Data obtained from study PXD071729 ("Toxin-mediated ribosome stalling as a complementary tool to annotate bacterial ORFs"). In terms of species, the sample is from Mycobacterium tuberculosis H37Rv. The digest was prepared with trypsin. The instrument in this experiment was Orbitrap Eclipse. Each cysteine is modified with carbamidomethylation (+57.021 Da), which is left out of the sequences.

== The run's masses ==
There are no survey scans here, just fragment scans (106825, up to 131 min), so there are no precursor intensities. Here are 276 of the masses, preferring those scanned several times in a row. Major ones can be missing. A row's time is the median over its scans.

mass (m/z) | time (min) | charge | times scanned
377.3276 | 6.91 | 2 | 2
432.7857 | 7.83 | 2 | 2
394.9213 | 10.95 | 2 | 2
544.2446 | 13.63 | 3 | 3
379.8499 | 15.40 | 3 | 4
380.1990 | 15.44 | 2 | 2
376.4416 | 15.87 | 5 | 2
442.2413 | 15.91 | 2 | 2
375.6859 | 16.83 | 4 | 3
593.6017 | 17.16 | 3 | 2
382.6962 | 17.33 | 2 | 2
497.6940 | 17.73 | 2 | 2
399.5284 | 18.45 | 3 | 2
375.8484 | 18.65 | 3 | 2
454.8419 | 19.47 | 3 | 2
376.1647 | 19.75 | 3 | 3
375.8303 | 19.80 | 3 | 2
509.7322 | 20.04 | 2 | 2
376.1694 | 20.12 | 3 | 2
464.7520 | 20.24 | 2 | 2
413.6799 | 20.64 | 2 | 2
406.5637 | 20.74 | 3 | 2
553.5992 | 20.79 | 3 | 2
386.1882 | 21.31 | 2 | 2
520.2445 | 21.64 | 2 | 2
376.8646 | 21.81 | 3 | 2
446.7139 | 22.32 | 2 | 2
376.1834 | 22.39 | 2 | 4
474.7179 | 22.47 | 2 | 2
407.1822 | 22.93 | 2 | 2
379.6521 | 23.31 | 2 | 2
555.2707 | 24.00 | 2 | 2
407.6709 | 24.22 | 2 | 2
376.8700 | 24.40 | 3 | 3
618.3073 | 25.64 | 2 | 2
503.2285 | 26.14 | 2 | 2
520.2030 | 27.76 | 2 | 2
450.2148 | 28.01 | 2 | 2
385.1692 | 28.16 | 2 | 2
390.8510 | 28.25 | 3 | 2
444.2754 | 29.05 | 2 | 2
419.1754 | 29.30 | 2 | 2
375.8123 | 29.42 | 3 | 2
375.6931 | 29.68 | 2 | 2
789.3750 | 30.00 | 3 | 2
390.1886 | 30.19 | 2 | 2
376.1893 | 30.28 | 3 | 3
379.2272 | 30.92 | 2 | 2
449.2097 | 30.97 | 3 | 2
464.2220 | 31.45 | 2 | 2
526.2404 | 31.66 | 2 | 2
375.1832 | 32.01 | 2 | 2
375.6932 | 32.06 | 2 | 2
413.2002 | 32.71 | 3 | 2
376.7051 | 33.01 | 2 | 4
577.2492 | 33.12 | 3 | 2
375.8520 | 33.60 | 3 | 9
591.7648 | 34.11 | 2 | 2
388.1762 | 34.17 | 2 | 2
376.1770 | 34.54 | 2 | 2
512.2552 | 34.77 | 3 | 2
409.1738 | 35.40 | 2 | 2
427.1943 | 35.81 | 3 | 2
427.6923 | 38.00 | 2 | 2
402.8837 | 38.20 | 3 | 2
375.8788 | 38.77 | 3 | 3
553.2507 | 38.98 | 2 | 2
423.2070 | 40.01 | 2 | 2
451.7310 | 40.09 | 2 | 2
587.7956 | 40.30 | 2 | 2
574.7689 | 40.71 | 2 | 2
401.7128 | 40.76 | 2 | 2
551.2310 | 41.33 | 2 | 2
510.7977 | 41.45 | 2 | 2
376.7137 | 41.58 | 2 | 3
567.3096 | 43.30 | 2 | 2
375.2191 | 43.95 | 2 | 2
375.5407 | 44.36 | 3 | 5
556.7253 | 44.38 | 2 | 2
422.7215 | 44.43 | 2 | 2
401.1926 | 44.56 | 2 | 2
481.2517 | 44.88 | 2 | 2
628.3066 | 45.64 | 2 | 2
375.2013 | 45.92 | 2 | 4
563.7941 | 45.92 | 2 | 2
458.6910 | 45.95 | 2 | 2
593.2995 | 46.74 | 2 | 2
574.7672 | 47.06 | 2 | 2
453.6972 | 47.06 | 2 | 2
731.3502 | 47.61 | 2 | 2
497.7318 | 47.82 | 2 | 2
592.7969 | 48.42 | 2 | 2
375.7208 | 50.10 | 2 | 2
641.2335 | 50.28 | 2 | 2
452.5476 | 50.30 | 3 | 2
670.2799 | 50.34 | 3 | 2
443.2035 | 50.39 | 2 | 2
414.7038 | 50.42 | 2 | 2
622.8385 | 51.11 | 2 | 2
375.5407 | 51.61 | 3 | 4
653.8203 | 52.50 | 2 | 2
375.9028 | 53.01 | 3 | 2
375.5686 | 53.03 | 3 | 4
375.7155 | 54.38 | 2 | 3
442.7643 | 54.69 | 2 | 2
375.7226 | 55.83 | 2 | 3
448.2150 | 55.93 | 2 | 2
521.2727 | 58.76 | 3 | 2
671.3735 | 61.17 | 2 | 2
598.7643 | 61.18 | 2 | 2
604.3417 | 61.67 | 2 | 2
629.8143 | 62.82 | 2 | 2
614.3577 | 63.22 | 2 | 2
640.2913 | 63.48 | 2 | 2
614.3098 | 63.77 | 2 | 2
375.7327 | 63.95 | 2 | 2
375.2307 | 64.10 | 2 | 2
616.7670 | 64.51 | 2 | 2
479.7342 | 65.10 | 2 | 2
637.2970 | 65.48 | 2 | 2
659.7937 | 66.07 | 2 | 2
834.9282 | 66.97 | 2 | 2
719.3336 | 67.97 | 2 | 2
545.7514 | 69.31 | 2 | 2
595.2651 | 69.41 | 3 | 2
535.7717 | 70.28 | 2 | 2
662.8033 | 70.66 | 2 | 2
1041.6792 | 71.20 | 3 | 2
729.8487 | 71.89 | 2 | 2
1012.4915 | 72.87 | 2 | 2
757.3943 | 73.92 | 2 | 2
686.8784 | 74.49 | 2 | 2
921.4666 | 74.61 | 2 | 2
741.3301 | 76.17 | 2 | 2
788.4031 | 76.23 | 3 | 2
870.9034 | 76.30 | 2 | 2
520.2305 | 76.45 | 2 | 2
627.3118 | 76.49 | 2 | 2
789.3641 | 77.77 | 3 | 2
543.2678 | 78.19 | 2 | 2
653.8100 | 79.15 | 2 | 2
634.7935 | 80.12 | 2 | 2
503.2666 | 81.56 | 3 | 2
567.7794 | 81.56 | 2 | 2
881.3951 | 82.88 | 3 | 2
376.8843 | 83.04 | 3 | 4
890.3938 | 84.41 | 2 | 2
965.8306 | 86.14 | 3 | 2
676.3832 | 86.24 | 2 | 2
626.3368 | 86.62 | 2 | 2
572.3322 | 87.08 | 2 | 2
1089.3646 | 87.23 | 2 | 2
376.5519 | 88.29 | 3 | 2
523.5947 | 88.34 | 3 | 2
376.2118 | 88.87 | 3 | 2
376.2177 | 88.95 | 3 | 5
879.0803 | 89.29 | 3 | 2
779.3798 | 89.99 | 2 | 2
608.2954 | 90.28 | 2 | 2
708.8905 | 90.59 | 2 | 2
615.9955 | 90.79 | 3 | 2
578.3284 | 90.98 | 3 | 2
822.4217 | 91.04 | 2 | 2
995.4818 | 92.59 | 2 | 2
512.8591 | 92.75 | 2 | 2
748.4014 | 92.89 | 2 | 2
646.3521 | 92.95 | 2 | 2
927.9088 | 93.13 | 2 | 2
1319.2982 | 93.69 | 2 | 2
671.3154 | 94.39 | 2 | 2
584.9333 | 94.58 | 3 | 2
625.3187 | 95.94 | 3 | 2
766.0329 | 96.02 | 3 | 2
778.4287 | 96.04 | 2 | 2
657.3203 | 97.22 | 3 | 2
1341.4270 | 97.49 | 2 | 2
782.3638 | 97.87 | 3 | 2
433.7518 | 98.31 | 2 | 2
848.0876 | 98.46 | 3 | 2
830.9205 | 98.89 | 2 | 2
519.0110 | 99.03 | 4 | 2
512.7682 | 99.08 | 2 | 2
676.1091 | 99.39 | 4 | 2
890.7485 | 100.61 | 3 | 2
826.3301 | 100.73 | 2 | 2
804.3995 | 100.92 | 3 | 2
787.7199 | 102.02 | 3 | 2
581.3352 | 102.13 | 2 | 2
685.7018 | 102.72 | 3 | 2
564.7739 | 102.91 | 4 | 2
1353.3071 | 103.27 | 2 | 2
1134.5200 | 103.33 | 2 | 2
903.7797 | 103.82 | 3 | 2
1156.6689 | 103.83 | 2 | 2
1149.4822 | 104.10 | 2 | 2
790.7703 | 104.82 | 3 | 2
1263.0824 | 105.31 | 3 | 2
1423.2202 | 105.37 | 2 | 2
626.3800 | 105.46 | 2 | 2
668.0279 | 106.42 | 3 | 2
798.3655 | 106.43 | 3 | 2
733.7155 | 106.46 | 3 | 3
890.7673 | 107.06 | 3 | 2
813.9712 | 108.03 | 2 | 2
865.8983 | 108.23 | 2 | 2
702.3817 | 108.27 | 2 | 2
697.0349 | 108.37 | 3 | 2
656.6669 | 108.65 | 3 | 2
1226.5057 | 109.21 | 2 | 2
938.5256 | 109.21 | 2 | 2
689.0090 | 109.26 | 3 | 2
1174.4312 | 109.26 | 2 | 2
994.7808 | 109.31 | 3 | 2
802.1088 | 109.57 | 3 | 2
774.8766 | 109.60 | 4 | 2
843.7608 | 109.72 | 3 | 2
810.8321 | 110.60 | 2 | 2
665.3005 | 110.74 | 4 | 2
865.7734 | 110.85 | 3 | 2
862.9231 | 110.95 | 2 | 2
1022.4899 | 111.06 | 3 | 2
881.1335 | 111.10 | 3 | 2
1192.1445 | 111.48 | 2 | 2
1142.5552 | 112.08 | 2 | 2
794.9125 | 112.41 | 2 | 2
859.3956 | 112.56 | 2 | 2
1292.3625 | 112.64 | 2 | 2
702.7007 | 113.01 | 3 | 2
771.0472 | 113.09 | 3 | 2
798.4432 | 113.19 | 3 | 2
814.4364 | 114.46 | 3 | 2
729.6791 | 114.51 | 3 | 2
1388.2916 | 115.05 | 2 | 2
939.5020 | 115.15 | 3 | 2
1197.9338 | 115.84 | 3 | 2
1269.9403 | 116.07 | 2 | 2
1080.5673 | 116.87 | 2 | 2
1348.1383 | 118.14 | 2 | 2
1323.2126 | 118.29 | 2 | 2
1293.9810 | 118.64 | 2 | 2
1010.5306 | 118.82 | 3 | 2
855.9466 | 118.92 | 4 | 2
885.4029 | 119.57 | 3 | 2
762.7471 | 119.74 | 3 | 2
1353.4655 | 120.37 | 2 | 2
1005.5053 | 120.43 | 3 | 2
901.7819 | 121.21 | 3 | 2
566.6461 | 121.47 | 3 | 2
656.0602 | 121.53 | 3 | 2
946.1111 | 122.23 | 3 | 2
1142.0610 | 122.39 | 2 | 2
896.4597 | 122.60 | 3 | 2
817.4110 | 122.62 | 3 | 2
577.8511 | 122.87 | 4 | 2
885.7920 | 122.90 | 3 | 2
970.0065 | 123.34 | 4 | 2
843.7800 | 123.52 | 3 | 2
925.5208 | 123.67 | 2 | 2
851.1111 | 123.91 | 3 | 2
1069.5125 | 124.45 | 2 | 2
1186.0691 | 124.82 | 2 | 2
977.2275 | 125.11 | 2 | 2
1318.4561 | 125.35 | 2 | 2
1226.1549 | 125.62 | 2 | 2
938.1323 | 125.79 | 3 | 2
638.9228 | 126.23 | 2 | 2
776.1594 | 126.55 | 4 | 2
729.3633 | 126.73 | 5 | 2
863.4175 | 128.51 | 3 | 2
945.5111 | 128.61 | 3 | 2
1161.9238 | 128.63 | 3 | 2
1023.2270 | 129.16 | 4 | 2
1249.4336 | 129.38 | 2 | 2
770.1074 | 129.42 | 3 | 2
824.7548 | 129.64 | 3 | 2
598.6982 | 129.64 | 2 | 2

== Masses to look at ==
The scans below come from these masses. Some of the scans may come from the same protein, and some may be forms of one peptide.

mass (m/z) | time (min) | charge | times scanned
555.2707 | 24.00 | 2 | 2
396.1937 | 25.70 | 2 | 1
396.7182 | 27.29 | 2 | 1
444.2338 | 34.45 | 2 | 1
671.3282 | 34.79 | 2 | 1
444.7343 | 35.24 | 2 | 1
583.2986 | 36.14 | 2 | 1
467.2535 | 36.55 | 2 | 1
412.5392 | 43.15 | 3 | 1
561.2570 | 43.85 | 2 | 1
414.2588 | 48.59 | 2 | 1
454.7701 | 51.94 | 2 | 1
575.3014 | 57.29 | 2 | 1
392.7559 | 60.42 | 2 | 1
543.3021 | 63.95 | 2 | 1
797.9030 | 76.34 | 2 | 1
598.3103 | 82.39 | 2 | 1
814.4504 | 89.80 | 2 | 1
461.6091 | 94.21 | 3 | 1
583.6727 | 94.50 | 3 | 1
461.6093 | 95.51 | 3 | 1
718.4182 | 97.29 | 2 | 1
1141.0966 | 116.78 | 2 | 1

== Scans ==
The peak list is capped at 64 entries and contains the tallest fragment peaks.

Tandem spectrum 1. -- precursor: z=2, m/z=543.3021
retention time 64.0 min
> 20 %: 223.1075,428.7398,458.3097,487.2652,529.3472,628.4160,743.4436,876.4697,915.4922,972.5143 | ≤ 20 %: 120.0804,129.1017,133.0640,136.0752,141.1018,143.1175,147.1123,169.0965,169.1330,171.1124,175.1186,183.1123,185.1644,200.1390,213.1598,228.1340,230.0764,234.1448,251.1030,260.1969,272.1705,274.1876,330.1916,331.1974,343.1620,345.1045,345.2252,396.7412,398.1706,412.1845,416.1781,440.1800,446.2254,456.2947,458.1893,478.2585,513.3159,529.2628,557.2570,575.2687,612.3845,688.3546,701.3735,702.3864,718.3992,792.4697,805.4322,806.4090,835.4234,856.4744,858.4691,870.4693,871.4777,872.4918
First choice: LGGDDVALAVR
Estimated confidence: 0.99
Not ruled out: none found
Protein: Uncharacterized oxidoreductase Rv1350 (fabG2, P9WGR9)
Marked peaks: 972.5143 is y10, 529.3472 is y5, 915.4922 is y9, 628.4160 is y6, 743.4436 is y7, 458.3097 is y4, 345.2252 is y3, 171.1124 is b2, 858.4691 is y8, 175.1186 is y1, 200.1390 is a3, 143.1175 is a2, 228.1340 is b3, 343.1620 is b4, 345.1045 is internal GGDD, 458.1893 is b5, 274.1876 is y2, 440.1800 is b5-H2O, 557.2570 is b6, 230.0764 is internal GGD, 529.2628 is a6

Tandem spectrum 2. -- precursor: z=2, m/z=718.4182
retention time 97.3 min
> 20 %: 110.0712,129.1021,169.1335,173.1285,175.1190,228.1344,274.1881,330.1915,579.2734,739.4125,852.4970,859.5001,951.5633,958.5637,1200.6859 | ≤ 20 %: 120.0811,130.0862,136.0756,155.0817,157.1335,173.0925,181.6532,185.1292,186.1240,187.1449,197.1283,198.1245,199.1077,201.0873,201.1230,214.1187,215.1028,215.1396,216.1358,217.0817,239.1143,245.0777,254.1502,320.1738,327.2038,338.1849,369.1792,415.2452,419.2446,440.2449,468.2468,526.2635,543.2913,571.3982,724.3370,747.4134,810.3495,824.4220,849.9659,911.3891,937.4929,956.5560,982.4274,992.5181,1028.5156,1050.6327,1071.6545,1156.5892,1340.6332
First choice: GTINVVLPVPGDVR
Estimated confidence: 0.99
Not ruled out: none found
Protein: Uncharacterized protein Rv1486c (Rv1486c, P9WLX3) (or a close relative)
Marked peaks: 739.4125 is y7, 274.1881 is y2, 951.5633 is y9, 852.4970 is y8, 175.1190 is y1, 543.2913 is y5, 254.1502 is b3-H2O, 369.1792 is b4-NH3, 468.2468 is b5-NH3, 1050.6327 is y10, 526.2635 is y5-NH3, 327.2038 is internal INV

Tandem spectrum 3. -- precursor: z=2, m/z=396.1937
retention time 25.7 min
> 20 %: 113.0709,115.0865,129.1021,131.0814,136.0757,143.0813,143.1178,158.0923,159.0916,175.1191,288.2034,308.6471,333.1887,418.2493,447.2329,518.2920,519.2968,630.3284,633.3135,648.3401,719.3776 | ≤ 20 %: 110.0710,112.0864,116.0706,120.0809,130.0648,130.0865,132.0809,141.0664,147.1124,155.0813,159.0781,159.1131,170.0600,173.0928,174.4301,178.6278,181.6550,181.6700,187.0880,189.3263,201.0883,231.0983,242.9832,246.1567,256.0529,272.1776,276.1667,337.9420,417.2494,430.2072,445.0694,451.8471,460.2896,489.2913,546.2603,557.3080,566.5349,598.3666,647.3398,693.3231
First choice: GTWNGTR
Estimated confidence: 0.98
Not ruled out: none found
Protein: Uncharacterized oxidoreductase Rv1350 (fabG2, P9WGR9)
Marked peaks: 175.1191 is y1, 159.0916 is imm W, 447.2329 is y4, 633.3135 is y5, 333.1887 is y3, 158.0923 is y1-NH3, 131.0814 is a2, 308.6471 is y5-NH3²⁺, 430.2072 is y4-NH3, 276.1667 is y2, 159.0781 is b2, 112.0864 is imm R-NH3, 141.0664 is b2-H2O

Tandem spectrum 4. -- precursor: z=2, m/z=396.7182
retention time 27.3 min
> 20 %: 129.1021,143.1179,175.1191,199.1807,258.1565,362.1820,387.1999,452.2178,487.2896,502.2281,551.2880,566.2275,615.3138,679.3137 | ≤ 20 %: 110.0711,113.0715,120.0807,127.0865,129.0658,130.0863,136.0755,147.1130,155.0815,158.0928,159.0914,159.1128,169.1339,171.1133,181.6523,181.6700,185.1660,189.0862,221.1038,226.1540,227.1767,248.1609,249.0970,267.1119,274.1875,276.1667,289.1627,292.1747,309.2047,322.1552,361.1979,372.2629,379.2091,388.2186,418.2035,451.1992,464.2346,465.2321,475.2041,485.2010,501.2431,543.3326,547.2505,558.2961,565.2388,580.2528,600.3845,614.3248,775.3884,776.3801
First choice: AGIVGM[Oxidation]TK
Estimated confidence: 0.90
Not ruled out: none found
Protein: Uncharacterized oxidoreductase Rv1350 (fabG2, P9WGR9)
Marked peaks: 551.2880 is y5, 452.2178 is y4, 487.2896 is y5-CH4SO, 129.1021 is y1-H2O, 388.2186 is y4-CH4SO, 361.1979 is y7²⁺, 248.1609 is y2, 147.1130 is y1, 130.0863 is y1-NH3, 129.0658 is b2

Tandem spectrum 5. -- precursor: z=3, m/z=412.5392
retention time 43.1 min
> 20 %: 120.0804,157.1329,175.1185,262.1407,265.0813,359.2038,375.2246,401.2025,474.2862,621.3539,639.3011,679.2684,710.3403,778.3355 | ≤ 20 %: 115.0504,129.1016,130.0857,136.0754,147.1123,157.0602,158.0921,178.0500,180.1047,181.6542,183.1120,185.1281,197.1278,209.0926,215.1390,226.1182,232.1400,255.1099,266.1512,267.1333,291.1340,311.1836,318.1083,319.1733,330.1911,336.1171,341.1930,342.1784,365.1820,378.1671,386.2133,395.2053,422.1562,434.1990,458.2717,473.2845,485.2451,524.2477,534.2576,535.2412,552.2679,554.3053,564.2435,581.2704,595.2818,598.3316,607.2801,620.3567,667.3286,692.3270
First choice: DREYDVVPSR
Estimated confidence: 0.99
Not ruled out: none found
Protein: Probable conserved transmembrane protein (Rv0996, O05579)
Marked peaks: 679.2684 is b5, 359.2038 is y3, 175.1185 is y1, 778.3355 is b6, 564.2435 is b4, 158.0921 is y1-NH3, 458.2717 is y4, 136.0754 is imm Y, 180.1047 is y3²⁺, 378.1671 is internal YDV, 341.1930 is y3-H2O, 255.1099 is b2-NH3, 342.1784 is y3-NH3

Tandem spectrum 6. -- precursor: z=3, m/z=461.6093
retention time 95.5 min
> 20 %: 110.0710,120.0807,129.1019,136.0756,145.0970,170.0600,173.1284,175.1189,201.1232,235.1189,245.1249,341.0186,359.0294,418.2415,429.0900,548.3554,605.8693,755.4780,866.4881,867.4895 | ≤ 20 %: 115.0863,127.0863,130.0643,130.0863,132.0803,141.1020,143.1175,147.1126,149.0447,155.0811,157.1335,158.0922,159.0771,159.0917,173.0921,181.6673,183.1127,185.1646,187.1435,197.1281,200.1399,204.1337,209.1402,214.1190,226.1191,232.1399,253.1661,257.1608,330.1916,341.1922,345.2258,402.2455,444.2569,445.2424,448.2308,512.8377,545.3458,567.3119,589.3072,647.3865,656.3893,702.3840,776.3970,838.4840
First choice: ATDALRPLTAVVR
Estimated confidence: 0.99
Not ruled out: none found
Protein: Uncharacterized protein Rv1486c (Rv1486c, P9WLX3) (or a close relative)
Marked peaks: 605.8693 is y11²⁺, 175.1189 is y1, 548.3554 is y10²⁺, 755.4780 is y7, 145.0970 is a2, 158.0922 is y1-NH3, 173.0921 is b2, 656.3893 is y12²⁺, 512.8377 is y9²⁺, 155.0811 is b2-H2O, 545.3458 is y5, 838.4840 is b8, 647.3865 is y12-H2O²⁺, 257.1608 is y2-NH3

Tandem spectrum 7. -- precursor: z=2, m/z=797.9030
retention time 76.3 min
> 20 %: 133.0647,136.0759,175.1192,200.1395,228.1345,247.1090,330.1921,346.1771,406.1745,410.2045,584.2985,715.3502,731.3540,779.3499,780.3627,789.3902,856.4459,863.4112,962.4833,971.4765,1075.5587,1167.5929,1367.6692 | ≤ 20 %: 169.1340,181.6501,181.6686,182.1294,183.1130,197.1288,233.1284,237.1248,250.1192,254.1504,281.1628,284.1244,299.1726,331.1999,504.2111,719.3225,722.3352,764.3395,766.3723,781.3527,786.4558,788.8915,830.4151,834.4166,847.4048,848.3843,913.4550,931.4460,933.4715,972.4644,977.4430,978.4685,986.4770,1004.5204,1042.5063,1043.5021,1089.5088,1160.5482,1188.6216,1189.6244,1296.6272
First choice: QVAEPVDGPWANGVR
Estimated confidence: 0.90
Not ruled out: none found
Protein: Hydrolase Rv0480c (Rv0480c, P9WJ01)
Marked peaks: 1167.5929 is y11, 856.4459 is y8, 779.3499 is b8-NH3, 971.4765 is y9, 200.1395 is a2, 584.2985 is y11²⁺, 1367.6692 is y13, 175.1192 is y1, 228.1345 is b2, 789.3902 is parent-NH3²⁺, 410.2045 is b4-H2O, 299.1726 is b3, 788.8915 is parent-H2O²⁺, 722.3352 is b7-NH3, 1296.6272 is y12, 281.1628 is b3-H2O

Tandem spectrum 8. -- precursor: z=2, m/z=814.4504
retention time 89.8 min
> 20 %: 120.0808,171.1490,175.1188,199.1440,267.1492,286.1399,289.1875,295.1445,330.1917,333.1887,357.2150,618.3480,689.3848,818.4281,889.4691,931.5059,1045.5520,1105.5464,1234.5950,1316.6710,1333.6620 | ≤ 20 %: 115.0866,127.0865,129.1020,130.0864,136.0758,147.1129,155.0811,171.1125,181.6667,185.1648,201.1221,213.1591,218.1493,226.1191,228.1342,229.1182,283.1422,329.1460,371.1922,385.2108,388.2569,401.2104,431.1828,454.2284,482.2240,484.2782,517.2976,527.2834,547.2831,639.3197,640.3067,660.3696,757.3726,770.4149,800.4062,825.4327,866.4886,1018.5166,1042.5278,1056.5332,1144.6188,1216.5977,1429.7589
First choice: VVLGDVNLEATEVAAK
Estimated confidence: 0.99
Not ruled out: none found
Protein: Uncharacterized oxidoreductase Rv1350 (fabG2, P9WGR9)
Marked peaks: 171.1490 is a2, 199.1440 is b2, 1045.5520 is y10, 818.4281 is y8, 286.1399 is internal LGD, 689.3848 is y7, 1316.6710 is y13, 931.5059 is y9, 289.1875 is y3, 618.3480 is y6, 129.1020 is y1-H2O, 517.2976 is y5, 484.2782 is b5, 388.2569 is y4, 1144.6188 is y11, 1429.7589 is y14, 201.1221 is y2-NH3, 218.1493 is y2, 185.1648 is internal VL-CO, 385.2108 is internal VLGD, 147.1129 is y1, 229.1182 is internal EV, 213.1591 is internal VL, 171.1125 is internal LG, 228.1342 is internal NL, 130.0864 is y1-NH3, 800.4062 is y8-H2O, 371.1922 is internal EVAA, 329.1460 is internal DVN

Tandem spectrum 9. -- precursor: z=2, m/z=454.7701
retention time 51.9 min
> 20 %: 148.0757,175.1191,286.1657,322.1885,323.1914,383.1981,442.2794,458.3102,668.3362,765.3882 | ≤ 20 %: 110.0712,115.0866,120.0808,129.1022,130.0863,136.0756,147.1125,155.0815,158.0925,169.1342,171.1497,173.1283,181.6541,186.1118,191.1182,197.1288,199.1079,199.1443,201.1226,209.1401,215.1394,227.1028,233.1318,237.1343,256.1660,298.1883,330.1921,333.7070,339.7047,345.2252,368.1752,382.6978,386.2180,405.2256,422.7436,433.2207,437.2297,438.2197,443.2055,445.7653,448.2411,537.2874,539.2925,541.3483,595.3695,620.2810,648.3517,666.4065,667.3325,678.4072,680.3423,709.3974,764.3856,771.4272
First choice: ELAHLGIR
Estimated confidence: 0.99
Not ruled out: none found
Protein: Uncharacterized oxidoreductase Rv1350 (fabG2, P9WGR9)
Marked peaks: 322.1885 is internal LAH, 458.3102 is y4, 175.1191 is y1, 666.4065 is y6, 298.1883 is y5²⁺, 345.2252 is y3, 215.1394 is a2, 110.0712 is imm H, 595.3695 is y5, 445.7653 is parent-H2O²⁺, 333.7070 is y6²⁺, 433.2207 is b4-H2O, 158.0925 is y1-NH3

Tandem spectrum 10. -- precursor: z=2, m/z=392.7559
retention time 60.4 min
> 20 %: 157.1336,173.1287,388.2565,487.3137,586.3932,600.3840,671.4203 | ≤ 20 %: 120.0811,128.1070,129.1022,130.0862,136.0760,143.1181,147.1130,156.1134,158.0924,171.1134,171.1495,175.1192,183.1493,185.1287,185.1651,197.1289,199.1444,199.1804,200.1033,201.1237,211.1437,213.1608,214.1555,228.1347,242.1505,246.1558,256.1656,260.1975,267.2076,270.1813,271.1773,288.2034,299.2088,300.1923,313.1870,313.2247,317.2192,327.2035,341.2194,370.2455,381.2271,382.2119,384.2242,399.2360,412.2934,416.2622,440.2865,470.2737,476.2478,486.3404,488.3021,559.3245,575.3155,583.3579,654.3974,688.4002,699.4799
First choice: IALAQIR
Estimated confidence: 0.85
Not ruled out: another sequence or form, 0.15
Protein: Hydrolase Rv0480c (Rv0480c, P9WJ01)
Marked peaks: 600.3840 is y5, 671.4203 is y6, 157.1336 is a2, 175.1192 is y1, 185.1287 is b2, 416.2622 is y3, 271.1773 is y2-NH3, 158.0924 is y1-NH3, 313.1870 is internal LAQ, 288.2034 is y2, 399.2360 is y3-NH3, 470.2737 is y4-NH3, 384.2242 is internal ALAQ, 256.1656 is internal ALA, 583.3579 is y5-NH3, 654.3974 is y6-NH3

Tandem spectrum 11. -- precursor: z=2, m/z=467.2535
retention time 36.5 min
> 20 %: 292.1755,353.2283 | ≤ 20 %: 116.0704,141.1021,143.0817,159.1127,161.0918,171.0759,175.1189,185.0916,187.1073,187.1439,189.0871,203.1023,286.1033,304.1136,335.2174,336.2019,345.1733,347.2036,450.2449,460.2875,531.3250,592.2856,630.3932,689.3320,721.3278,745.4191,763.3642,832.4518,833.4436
First choice: TSDVALATR
Estimated confidence: 0.99
Not ruled out: none found
Protein: Probable conserved transmembrane protein (Rv0996, O05579)
Marked peaks: 531.3250 is y5, 745.4191 is y7, 630.3932 is y6, 304.1136 is b3, 460.2875 is y4, 161.0918 is a2, 175.1189 is y1, 347.2036 is y3, 286.1033 is b3-H2O, 832.4518 is y8, 189.0871 is b2, 171.0759 is b2-H2O

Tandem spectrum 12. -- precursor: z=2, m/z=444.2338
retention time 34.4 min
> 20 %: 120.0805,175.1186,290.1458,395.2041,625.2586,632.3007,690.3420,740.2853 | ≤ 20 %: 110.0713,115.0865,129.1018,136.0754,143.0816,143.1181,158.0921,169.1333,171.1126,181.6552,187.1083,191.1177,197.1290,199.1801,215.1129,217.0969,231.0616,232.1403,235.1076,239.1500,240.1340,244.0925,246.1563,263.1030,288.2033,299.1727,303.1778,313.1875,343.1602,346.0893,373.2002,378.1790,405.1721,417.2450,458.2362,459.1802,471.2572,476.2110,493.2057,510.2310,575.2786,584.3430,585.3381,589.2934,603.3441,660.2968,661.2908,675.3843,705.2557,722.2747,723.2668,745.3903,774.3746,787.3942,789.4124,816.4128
First choice: AAIGVADDR
Estimated confidence: 0.99
Not ruled out: none found
Protein: Maltokinase (mak, O07177)
Marked peaks: 632.3007 is y6, 175.1186 is y1, 290.1458 is y2, 476.2110 is y4, 745.3903 is y7, 575.2786 is y5, 115.0865 is a2, 158.0921 is y1-NH3, 143.0816 is b2, 343.1602 is internal GVAD, 405.1721 is y3, 313.1875 is b4, 459.1802 is y4-NH3, 373.2002 is y7²⁺, 816.4128 is y8
Probably mixed in: FDDDYGR/2 at m/z 444.18, with 232.1403 is y2, 263.1030 is b2, 395.2041 is y3, 510.2310 is y4, 625.2586 is y5, 740.2853 is y6

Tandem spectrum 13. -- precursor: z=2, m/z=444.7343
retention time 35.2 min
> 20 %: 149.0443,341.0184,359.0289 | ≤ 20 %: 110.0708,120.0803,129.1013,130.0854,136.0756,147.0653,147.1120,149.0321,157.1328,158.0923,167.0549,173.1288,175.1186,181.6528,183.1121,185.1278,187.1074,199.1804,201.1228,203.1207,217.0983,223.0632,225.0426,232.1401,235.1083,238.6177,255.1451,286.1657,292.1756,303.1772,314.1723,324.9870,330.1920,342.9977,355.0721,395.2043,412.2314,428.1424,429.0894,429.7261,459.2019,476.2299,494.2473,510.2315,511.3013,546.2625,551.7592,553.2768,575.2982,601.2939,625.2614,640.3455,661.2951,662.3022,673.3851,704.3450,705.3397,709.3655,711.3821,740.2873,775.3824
First choice: LAEVPM[Oxidation]GR
Estimated confidence: 0.90
Not ruled out: none found
Protein: Uncharacterized oxidoreductase Rv1350 (fabG2, P9WGR9)
Marked peaks: 412.2314 is y4-CH4SO, 640.3455 is y6-CH4SO, 476.2299 is y4, 157.1328 is a2, 185.1278 is b2, 175.1186 is y1, 711.3821 is y7-CH4SO, 314.1723 is b3, 511.3013 is y5-CH4SO, 704.3450 is y6, 775.3824 is y7, 238.6177 is y4²⁺, 575.2982 is y5, 232.1401 is y2, 459.2019 is y4-NH3, 158.0923 is y1-NH3
Probably mixed in: FDDDYGR/2 at m/z 444.18, with 395.2043 is y3, 510.2315 is y4, 625.2614 is y5, 740.2873 is y6

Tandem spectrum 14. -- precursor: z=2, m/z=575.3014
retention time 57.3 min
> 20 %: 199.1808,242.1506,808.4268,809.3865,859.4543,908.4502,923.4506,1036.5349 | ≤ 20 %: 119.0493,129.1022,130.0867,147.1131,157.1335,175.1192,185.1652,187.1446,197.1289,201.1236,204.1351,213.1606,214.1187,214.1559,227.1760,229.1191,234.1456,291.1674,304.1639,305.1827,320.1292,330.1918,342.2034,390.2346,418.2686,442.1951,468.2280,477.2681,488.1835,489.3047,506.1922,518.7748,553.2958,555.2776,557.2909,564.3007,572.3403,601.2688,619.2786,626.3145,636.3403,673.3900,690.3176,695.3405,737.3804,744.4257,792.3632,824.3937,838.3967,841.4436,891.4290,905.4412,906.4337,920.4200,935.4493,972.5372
First choice: GAIVNMSSVSGK
Estimated confidence: 0.99
Not ruled out: none found
Protein: Uncharacterized oxidoreductase Rv1350 (fabG2, P9WGR9)
Marked peaks: 809.3865 is y8, 908.4502 is y9, 242.1506 is b3, 695.3405 is y7, 564.3007 is y6, 291.1674 is y3, 477.2681 is y5, 129.1022 is y1-H2O, 214.1559 is a3, 792.3632 is y8-NH3, 147.1131 is y1, 204.1351 is y2, 891.4290 is y9-NH3, 390.2346 is y4, 130.0867 is y1-NH3
Probably mixed in: ILDATM[Oxidation]AIASK/2 at m/z 575.31, with 227.1760 is b2, 234.1456 is y2, 305.1827 is y3, 342.2034 is b3, 418.2686 is y4, 489.3047 is y5, 636.3403 is y6, 808.4268 is y8, 923.4506 is y9, 1036.5349 is y10

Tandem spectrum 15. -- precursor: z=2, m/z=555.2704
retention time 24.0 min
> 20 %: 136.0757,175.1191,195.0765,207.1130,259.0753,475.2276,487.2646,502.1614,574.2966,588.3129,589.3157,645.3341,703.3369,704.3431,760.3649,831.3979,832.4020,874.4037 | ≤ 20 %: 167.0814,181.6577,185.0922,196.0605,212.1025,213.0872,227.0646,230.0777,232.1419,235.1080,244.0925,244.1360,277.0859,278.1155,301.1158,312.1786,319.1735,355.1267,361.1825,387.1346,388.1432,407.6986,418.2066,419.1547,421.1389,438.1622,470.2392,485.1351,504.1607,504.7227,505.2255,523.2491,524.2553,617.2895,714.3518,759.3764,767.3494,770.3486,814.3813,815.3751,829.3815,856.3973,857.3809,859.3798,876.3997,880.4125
First choice: GATIDQPDHR
Estimated confidence: 0.90
Not ruled out: none found
Protein: Uncharacterized protein Rv0569 (Rv0569, P9WM83)
Marked peaks: 175.1191 is y1, 767.3494 is y6, 312.1786 is y2, 524.2553 is y4, 212.1025 is b3-H2O, 880.4125 is y7
Probably mixed in: EM[Oxidation]QDLGGGER/2 at m/z 554.24, with 277.0859 is b2, 361.1825 is y3, 418.2066 is y4, 475.2276 is y5, 588.3129 is y6, 703.3369 is y7, 831.3979 is y8

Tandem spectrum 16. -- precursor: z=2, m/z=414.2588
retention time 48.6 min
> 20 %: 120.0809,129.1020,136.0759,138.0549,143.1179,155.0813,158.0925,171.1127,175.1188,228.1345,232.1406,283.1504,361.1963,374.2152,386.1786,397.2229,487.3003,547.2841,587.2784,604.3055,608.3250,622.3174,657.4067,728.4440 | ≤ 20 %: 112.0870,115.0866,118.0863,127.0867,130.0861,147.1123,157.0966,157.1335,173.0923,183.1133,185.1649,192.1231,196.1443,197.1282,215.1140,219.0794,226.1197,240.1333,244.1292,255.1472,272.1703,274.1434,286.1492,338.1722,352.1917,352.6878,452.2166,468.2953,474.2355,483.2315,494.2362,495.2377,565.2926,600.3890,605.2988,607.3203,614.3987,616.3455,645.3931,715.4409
First choice: VAGLIAAGR
Estimated confidence: 0.99
Not ruled out: none found
Protein: GCN5-related N-acetyltransferase (Rv2867c, I6XFI7)
Marked peaks: 175.1188 is y1, 657.4067 is y7, 232.1406 is y2, 487.3003 is y5, 143.1179 is a2, 728.4440 is y8, 374.2152 is y4, 158.0925 is y1-NH3, 228.1345 is b3, 171.1127 is b2, 215.1140 is y2-NH3, 286.1492 is y3-NH3, 112.0870 is imm R-NH3, 600.3890 is y6

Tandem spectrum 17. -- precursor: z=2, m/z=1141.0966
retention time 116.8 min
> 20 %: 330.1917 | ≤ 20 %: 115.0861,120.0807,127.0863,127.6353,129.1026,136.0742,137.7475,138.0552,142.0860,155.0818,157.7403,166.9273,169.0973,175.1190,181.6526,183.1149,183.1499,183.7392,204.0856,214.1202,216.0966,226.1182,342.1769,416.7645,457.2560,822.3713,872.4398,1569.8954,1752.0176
First choice: unidentified

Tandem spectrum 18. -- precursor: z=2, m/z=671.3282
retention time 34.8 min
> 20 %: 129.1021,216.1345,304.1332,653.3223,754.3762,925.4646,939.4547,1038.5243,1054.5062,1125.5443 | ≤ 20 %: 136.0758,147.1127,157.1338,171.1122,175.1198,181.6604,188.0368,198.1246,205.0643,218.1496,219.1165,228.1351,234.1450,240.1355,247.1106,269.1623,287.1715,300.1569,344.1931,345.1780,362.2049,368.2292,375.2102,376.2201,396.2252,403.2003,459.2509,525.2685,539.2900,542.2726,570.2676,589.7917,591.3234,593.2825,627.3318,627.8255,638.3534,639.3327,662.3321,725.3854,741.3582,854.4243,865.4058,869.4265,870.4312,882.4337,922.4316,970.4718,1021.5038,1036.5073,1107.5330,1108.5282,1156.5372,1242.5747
First choice: VGM[Oxidation]VGQTNYSAAK
Estimated confidence: 0.99
Not ruled out: none found
Protein: Uncharacterized oxidoreductase Rv1350 (fabG2, P9WGR9)
Marked peaks: 939.4547 is y9, 129.1021 is a2, 304.1332 is b3, 1038.5243 is y10, 754.3762 is y7, 653.3223 is y6, 639.3327 is parent-CH4SO²⁺, 882.4337 is y8, 376.2201 is y4, 922.4316 is y9-NH3, 147.1127 is y1, 396.2252 is b5-CH4SO, 205.0643 is internal GM[Oxidation], 219.1165 is internal M[Oxidation]V-CO, 1242.5747 is y12, 539.2900 is y5, 240.1355 is b3-CH4SO, 218.1496 is y2, 593.2825 is y11²⁺, 136.0758 is imm Y, 865.4058 is y8-NH3, 247.1106 is internal M[Oxidation]V, 662.3321 is parent-H2O²⁺, 1021.5038 is y10-NH3, 403.2003 is b4, 570.2676 is b6-H2O
Probably mixed in: SKAEAESLYQSK/2 at m/z 670.84, with 216.1345 is b2, 234.1450 is y2, 287.1715 is b3, 362.2049 is y3, 525.2685 is y4, 638.3534 is y5, 725.3854 is y6, 854.4243 is y7, 925.4646 is y8, 1054.5062 is y9, 1107.5330 is b10, 1125.5443 is y10

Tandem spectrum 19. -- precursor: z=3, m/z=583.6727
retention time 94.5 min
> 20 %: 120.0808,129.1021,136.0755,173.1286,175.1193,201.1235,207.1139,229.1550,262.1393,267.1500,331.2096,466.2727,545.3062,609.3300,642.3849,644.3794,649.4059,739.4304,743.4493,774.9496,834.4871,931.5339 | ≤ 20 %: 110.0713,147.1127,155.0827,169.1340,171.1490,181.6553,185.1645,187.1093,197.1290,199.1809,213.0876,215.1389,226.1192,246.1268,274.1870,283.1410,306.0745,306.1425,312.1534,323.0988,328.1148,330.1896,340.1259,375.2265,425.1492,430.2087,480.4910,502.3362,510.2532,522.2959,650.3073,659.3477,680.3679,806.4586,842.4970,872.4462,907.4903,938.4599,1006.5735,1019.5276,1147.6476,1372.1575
First choice: TVAPGREPVVVVVDGVR
Estimated confidence: 0.99
Not ruled out: none found
Protein: Hydrolase Rv0480c (Rv0480c, P9WJ01)
Marked peaks: 774.9496 is y15²⁺, 173.1286 is a2, 739.4304 is y14²⁺, 331.2096 is y3, 175.1193 is y1, 644.3794 is y6, 201.1235 is b2, 545.3062 is y5, 743.4493 is y7, 1006.5735 is b10, 907.4903 is b9, 226.1192 is internal APG, 274.1870 is y2

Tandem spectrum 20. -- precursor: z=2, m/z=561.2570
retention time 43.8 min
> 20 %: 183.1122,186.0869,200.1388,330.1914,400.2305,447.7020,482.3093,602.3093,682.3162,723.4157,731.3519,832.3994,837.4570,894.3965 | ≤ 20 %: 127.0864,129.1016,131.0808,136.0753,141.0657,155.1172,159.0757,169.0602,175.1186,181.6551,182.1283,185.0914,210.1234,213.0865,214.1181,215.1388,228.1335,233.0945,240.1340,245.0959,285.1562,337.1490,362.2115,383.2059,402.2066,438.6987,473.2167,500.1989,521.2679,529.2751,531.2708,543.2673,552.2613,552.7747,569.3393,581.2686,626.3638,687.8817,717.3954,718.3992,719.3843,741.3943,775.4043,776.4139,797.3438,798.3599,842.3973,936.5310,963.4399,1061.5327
First choice: SAMTEAMPQR
Estimated confidence: 0.99
Not ruled out: none found
Protein: Uncharacterized oxidoreductase Rv1350 (fabG2, P9WGR9)
Marked peaks: 832.3994 is y7, 602.3093 is y5, 731.3519 is y6, 400.2305 is y3, 531.2708 is y4, 175.1186 is y1, 963.4399 is y8, 131.0808 is a2, 473.2167 is y8-H2O²⁺, 383.2059 is y3-NH3, 159.0757 is b2, 141.0657 is b2-H2O
Probably mixed in: ANVNPGSPPLR/2 at m/z 561.31, with 186.0869 is b2, 285.1562 is b3, 482.3093 is y4, 569.3393 is y5, 626.3638 is y6, 723.4157 is y7, 837.4570 is y8, 936.5310 is y9

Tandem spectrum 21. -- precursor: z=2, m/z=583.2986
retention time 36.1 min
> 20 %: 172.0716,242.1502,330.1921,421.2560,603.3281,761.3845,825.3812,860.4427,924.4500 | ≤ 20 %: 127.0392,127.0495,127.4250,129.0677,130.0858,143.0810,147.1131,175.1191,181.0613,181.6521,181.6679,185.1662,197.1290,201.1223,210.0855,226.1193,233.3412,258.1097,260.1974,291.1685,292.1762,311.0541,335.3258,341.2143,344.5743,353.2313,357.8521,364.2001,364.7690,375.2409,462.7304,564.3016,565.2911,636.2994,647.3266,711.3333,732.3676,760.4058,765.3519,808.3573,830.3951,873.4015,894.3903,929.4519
Against scan 14, this peptide measures about 15.99 Da heavier. The peaks in common include that scan's b3, y1, y3 and y6. Moved by the same mass: scan 14's y7 to 711.3333, y8 to 825.3812, y9 to 924.4500.
First choice: GAIVNM[Oxidation]SSVSGK
Estimated confidence: 0.99
Not ruled out: none found
Protein: Uncharacterized oxidoreductase Rv1350 (fabG2, P9WGR9)
Marked peaks: 825.3812 is y8, 924.4500 is y9, 761.3845 is y8-CH4SO, 242.1502 is b3, 564.3016 is y6, 291.1685 is y3, 147.1131 is y1, 462.7304 is y9²⁺, 808.3573 is y8-NH3, 711.3333 is y7, 341.2143 is b4, 130.0858 is y1-NH3, 129.0677 is b2

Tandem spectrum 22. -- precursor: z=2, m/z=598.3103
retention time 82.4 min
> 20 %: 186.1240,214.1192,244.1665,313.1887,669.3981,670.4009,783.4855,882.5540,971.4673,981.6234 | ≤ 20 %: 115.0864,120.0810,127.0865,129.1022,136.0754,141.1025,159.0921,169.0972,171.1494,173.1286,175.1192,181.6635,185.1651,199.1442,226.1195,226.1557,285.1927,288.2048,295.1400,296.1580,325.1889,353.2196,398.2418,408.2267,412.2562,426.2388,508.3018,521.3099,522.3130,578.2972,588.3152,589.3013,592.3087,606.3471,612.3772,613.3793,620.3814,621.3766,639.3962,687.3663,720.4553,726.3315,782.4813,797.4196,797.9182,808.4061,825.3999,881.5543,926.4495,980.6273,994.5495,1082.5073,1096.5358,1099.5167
First choice: VGLTVCYDIR
Estimated confidence: 0.90
Not ruled out: none found
Protein: Hydrolase Rv0480c (Rv0480c, P9WJ01)
Marked peaks: 726.3315 is y5, 926.4495 is y7, 288.2048 is y2, 825.3999 is y6, 175.1192 is y1, 129.1022 is a2, 1096.5358 is y9, 136.0754 is imm Y, 353.2196 is b4-H2O, 589.3013 is parent-H2O²⁺
Probably mixed in: NVVVLGPGTIPK/2 at m/z 597.37, with 214.1192 is b2, 244.1665 is y2, 313.1887 is b3, 412.2562 is b4, 612.3772 is y6, 669.3981 is y7, 782.4813 is y8, 881.5543 is y9, 980.6273 is y10

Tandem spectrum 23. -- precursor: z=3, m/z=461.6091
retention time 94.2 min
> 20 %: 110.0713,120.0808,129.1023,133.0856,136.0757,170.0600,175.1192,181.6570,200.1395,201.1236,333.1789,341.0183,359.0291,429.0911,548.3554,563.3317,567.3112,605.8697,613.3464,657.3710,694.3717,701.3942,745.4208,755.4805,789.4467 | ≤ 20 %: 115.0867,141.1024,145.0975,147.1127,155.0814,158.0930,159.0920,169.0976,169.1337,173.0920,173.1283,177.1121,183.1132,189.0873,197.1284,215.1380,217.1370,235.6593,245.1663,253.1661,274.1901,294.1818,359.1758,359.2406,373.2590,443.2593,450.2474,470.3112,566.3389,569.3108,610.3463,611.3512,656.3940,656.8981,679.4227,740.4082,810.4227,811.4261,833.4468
Same precursor as scan 6. Recurring here: scan 6's b2, y1, y7, y10²⁺, y11²⁺ and y12²⁺.
First choice: ATDALRPLTAVVR
Estimated confidence: 0.99
Not ruled out: none found
Protein: Uncharacterized protein Rv1486c (Rv1486c, P9WLX3) (or a close relative)
Marked peaks: 605.8697 is y11²⁺, 548.3554 is y10²⁺, 175.1192 is y1, 755.4805 is y7, 145.0975 is a2, 373.2590 is y3, 158.0930 is y1-NH3, 656.8981 is y12²⁺ M+1, 656.3940 is y12²⁺, 155.0814 is b2-H2O, 274.1901 is y2, 173.0920 is b2

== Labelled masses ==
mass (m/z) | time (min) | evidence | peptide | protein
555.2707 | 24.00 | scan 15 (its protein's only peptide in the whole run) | GATIDQPDHR | Rv0569 (rests on one peptide)
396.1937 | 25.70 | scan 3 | GTWNGTR | fabG2
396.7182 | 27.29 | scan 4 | AGIVGM[Oxidation]TK | fabG2
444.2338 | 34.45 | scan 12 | AAIGVADDR | mak
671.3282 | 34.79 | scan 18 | VGM[Oxidation]VGQTNYSAAK | fabG2
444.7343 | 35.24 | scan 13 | LAEVPM[Oxidation]GR | fabG2
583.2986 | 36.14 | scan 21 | GAIVNM[Oxidation]SSVSGK | fabG2
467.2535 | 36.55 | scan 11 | TSDVALATR | Probable conserved transmembrane protein (O05579)
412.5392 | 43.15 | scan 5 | DREYDVVPSR | Probable conserved transmembrane protein (O05579)
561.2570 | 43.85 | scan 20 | SAMTEAMPQR | fabG2
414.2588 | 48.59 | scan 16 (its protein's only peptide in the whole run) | VAGLIAAGR | GCN5-related N-acetyltransferase (I6XFI7) (rests on one peptide)
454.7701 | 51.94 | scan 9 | ELAHLGIR | fabG2
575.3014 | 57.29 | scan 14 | GAIVNMSSVSGK | fabG2
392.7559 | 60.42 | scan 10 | IALAQIR | Rv0480c
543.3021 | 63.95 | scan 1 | LGGDDVALAVR | fabG2
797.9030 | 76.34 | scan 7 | QVAEPVDGPWANGVR | Rv0480c
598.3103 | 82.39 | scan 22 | VGLTVCYDIR | Rv0480c
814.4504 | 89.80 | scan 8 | VVLGDVNLEATEVAAK | fabG2
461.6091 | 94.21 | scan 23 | ATDALRPLTAVVR | Rv1486c (or a close relative)
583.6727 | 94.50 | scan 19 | TVAPGREPVVVVVDGVR | Rv0480c
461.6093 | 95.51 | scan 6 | ATDALRPLTAVVR | Rv1486c (or a close relative)
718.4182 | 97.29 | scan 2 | GTINVVLPVPGDVR | Rv1486c (or a close relative)
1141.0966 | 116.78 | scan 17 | unassigned | -

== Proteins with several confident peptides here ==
- Scans 1, 3, 4, 8, 9, 13, 14, 18, 20 and 21: 9 peptides of Uncharacterized oxidoreductase Rv1350 (fabG2, P9WGR9). These scans cover residues 34-49, 51-61, 117-123, 135-167, 172-179, 190-199 and 205-212 of its 247 residues.
- Scans 2, 6 and 23: 2 peptides of Uncharacterized protein Rv1486c (Rv1486c, P9WLX3). These scans cover residues 79-92 and 259-271 of its 288 residues. Each could also come from a close relative.
- Scans 5 and 11: 2 peptides of Probable conserved transmembrane protein (Rv0996, O05579). These scans cover residues 35-43 and 307-316 of its 358 residues.
- Scans 7, 10, 19 and 22: 4 peptides of Hydrolase Rv0480c (Rv0480c, P9WJ01). These scans cover residues 3-9, 52-66 and 124-150 of its 280 residues.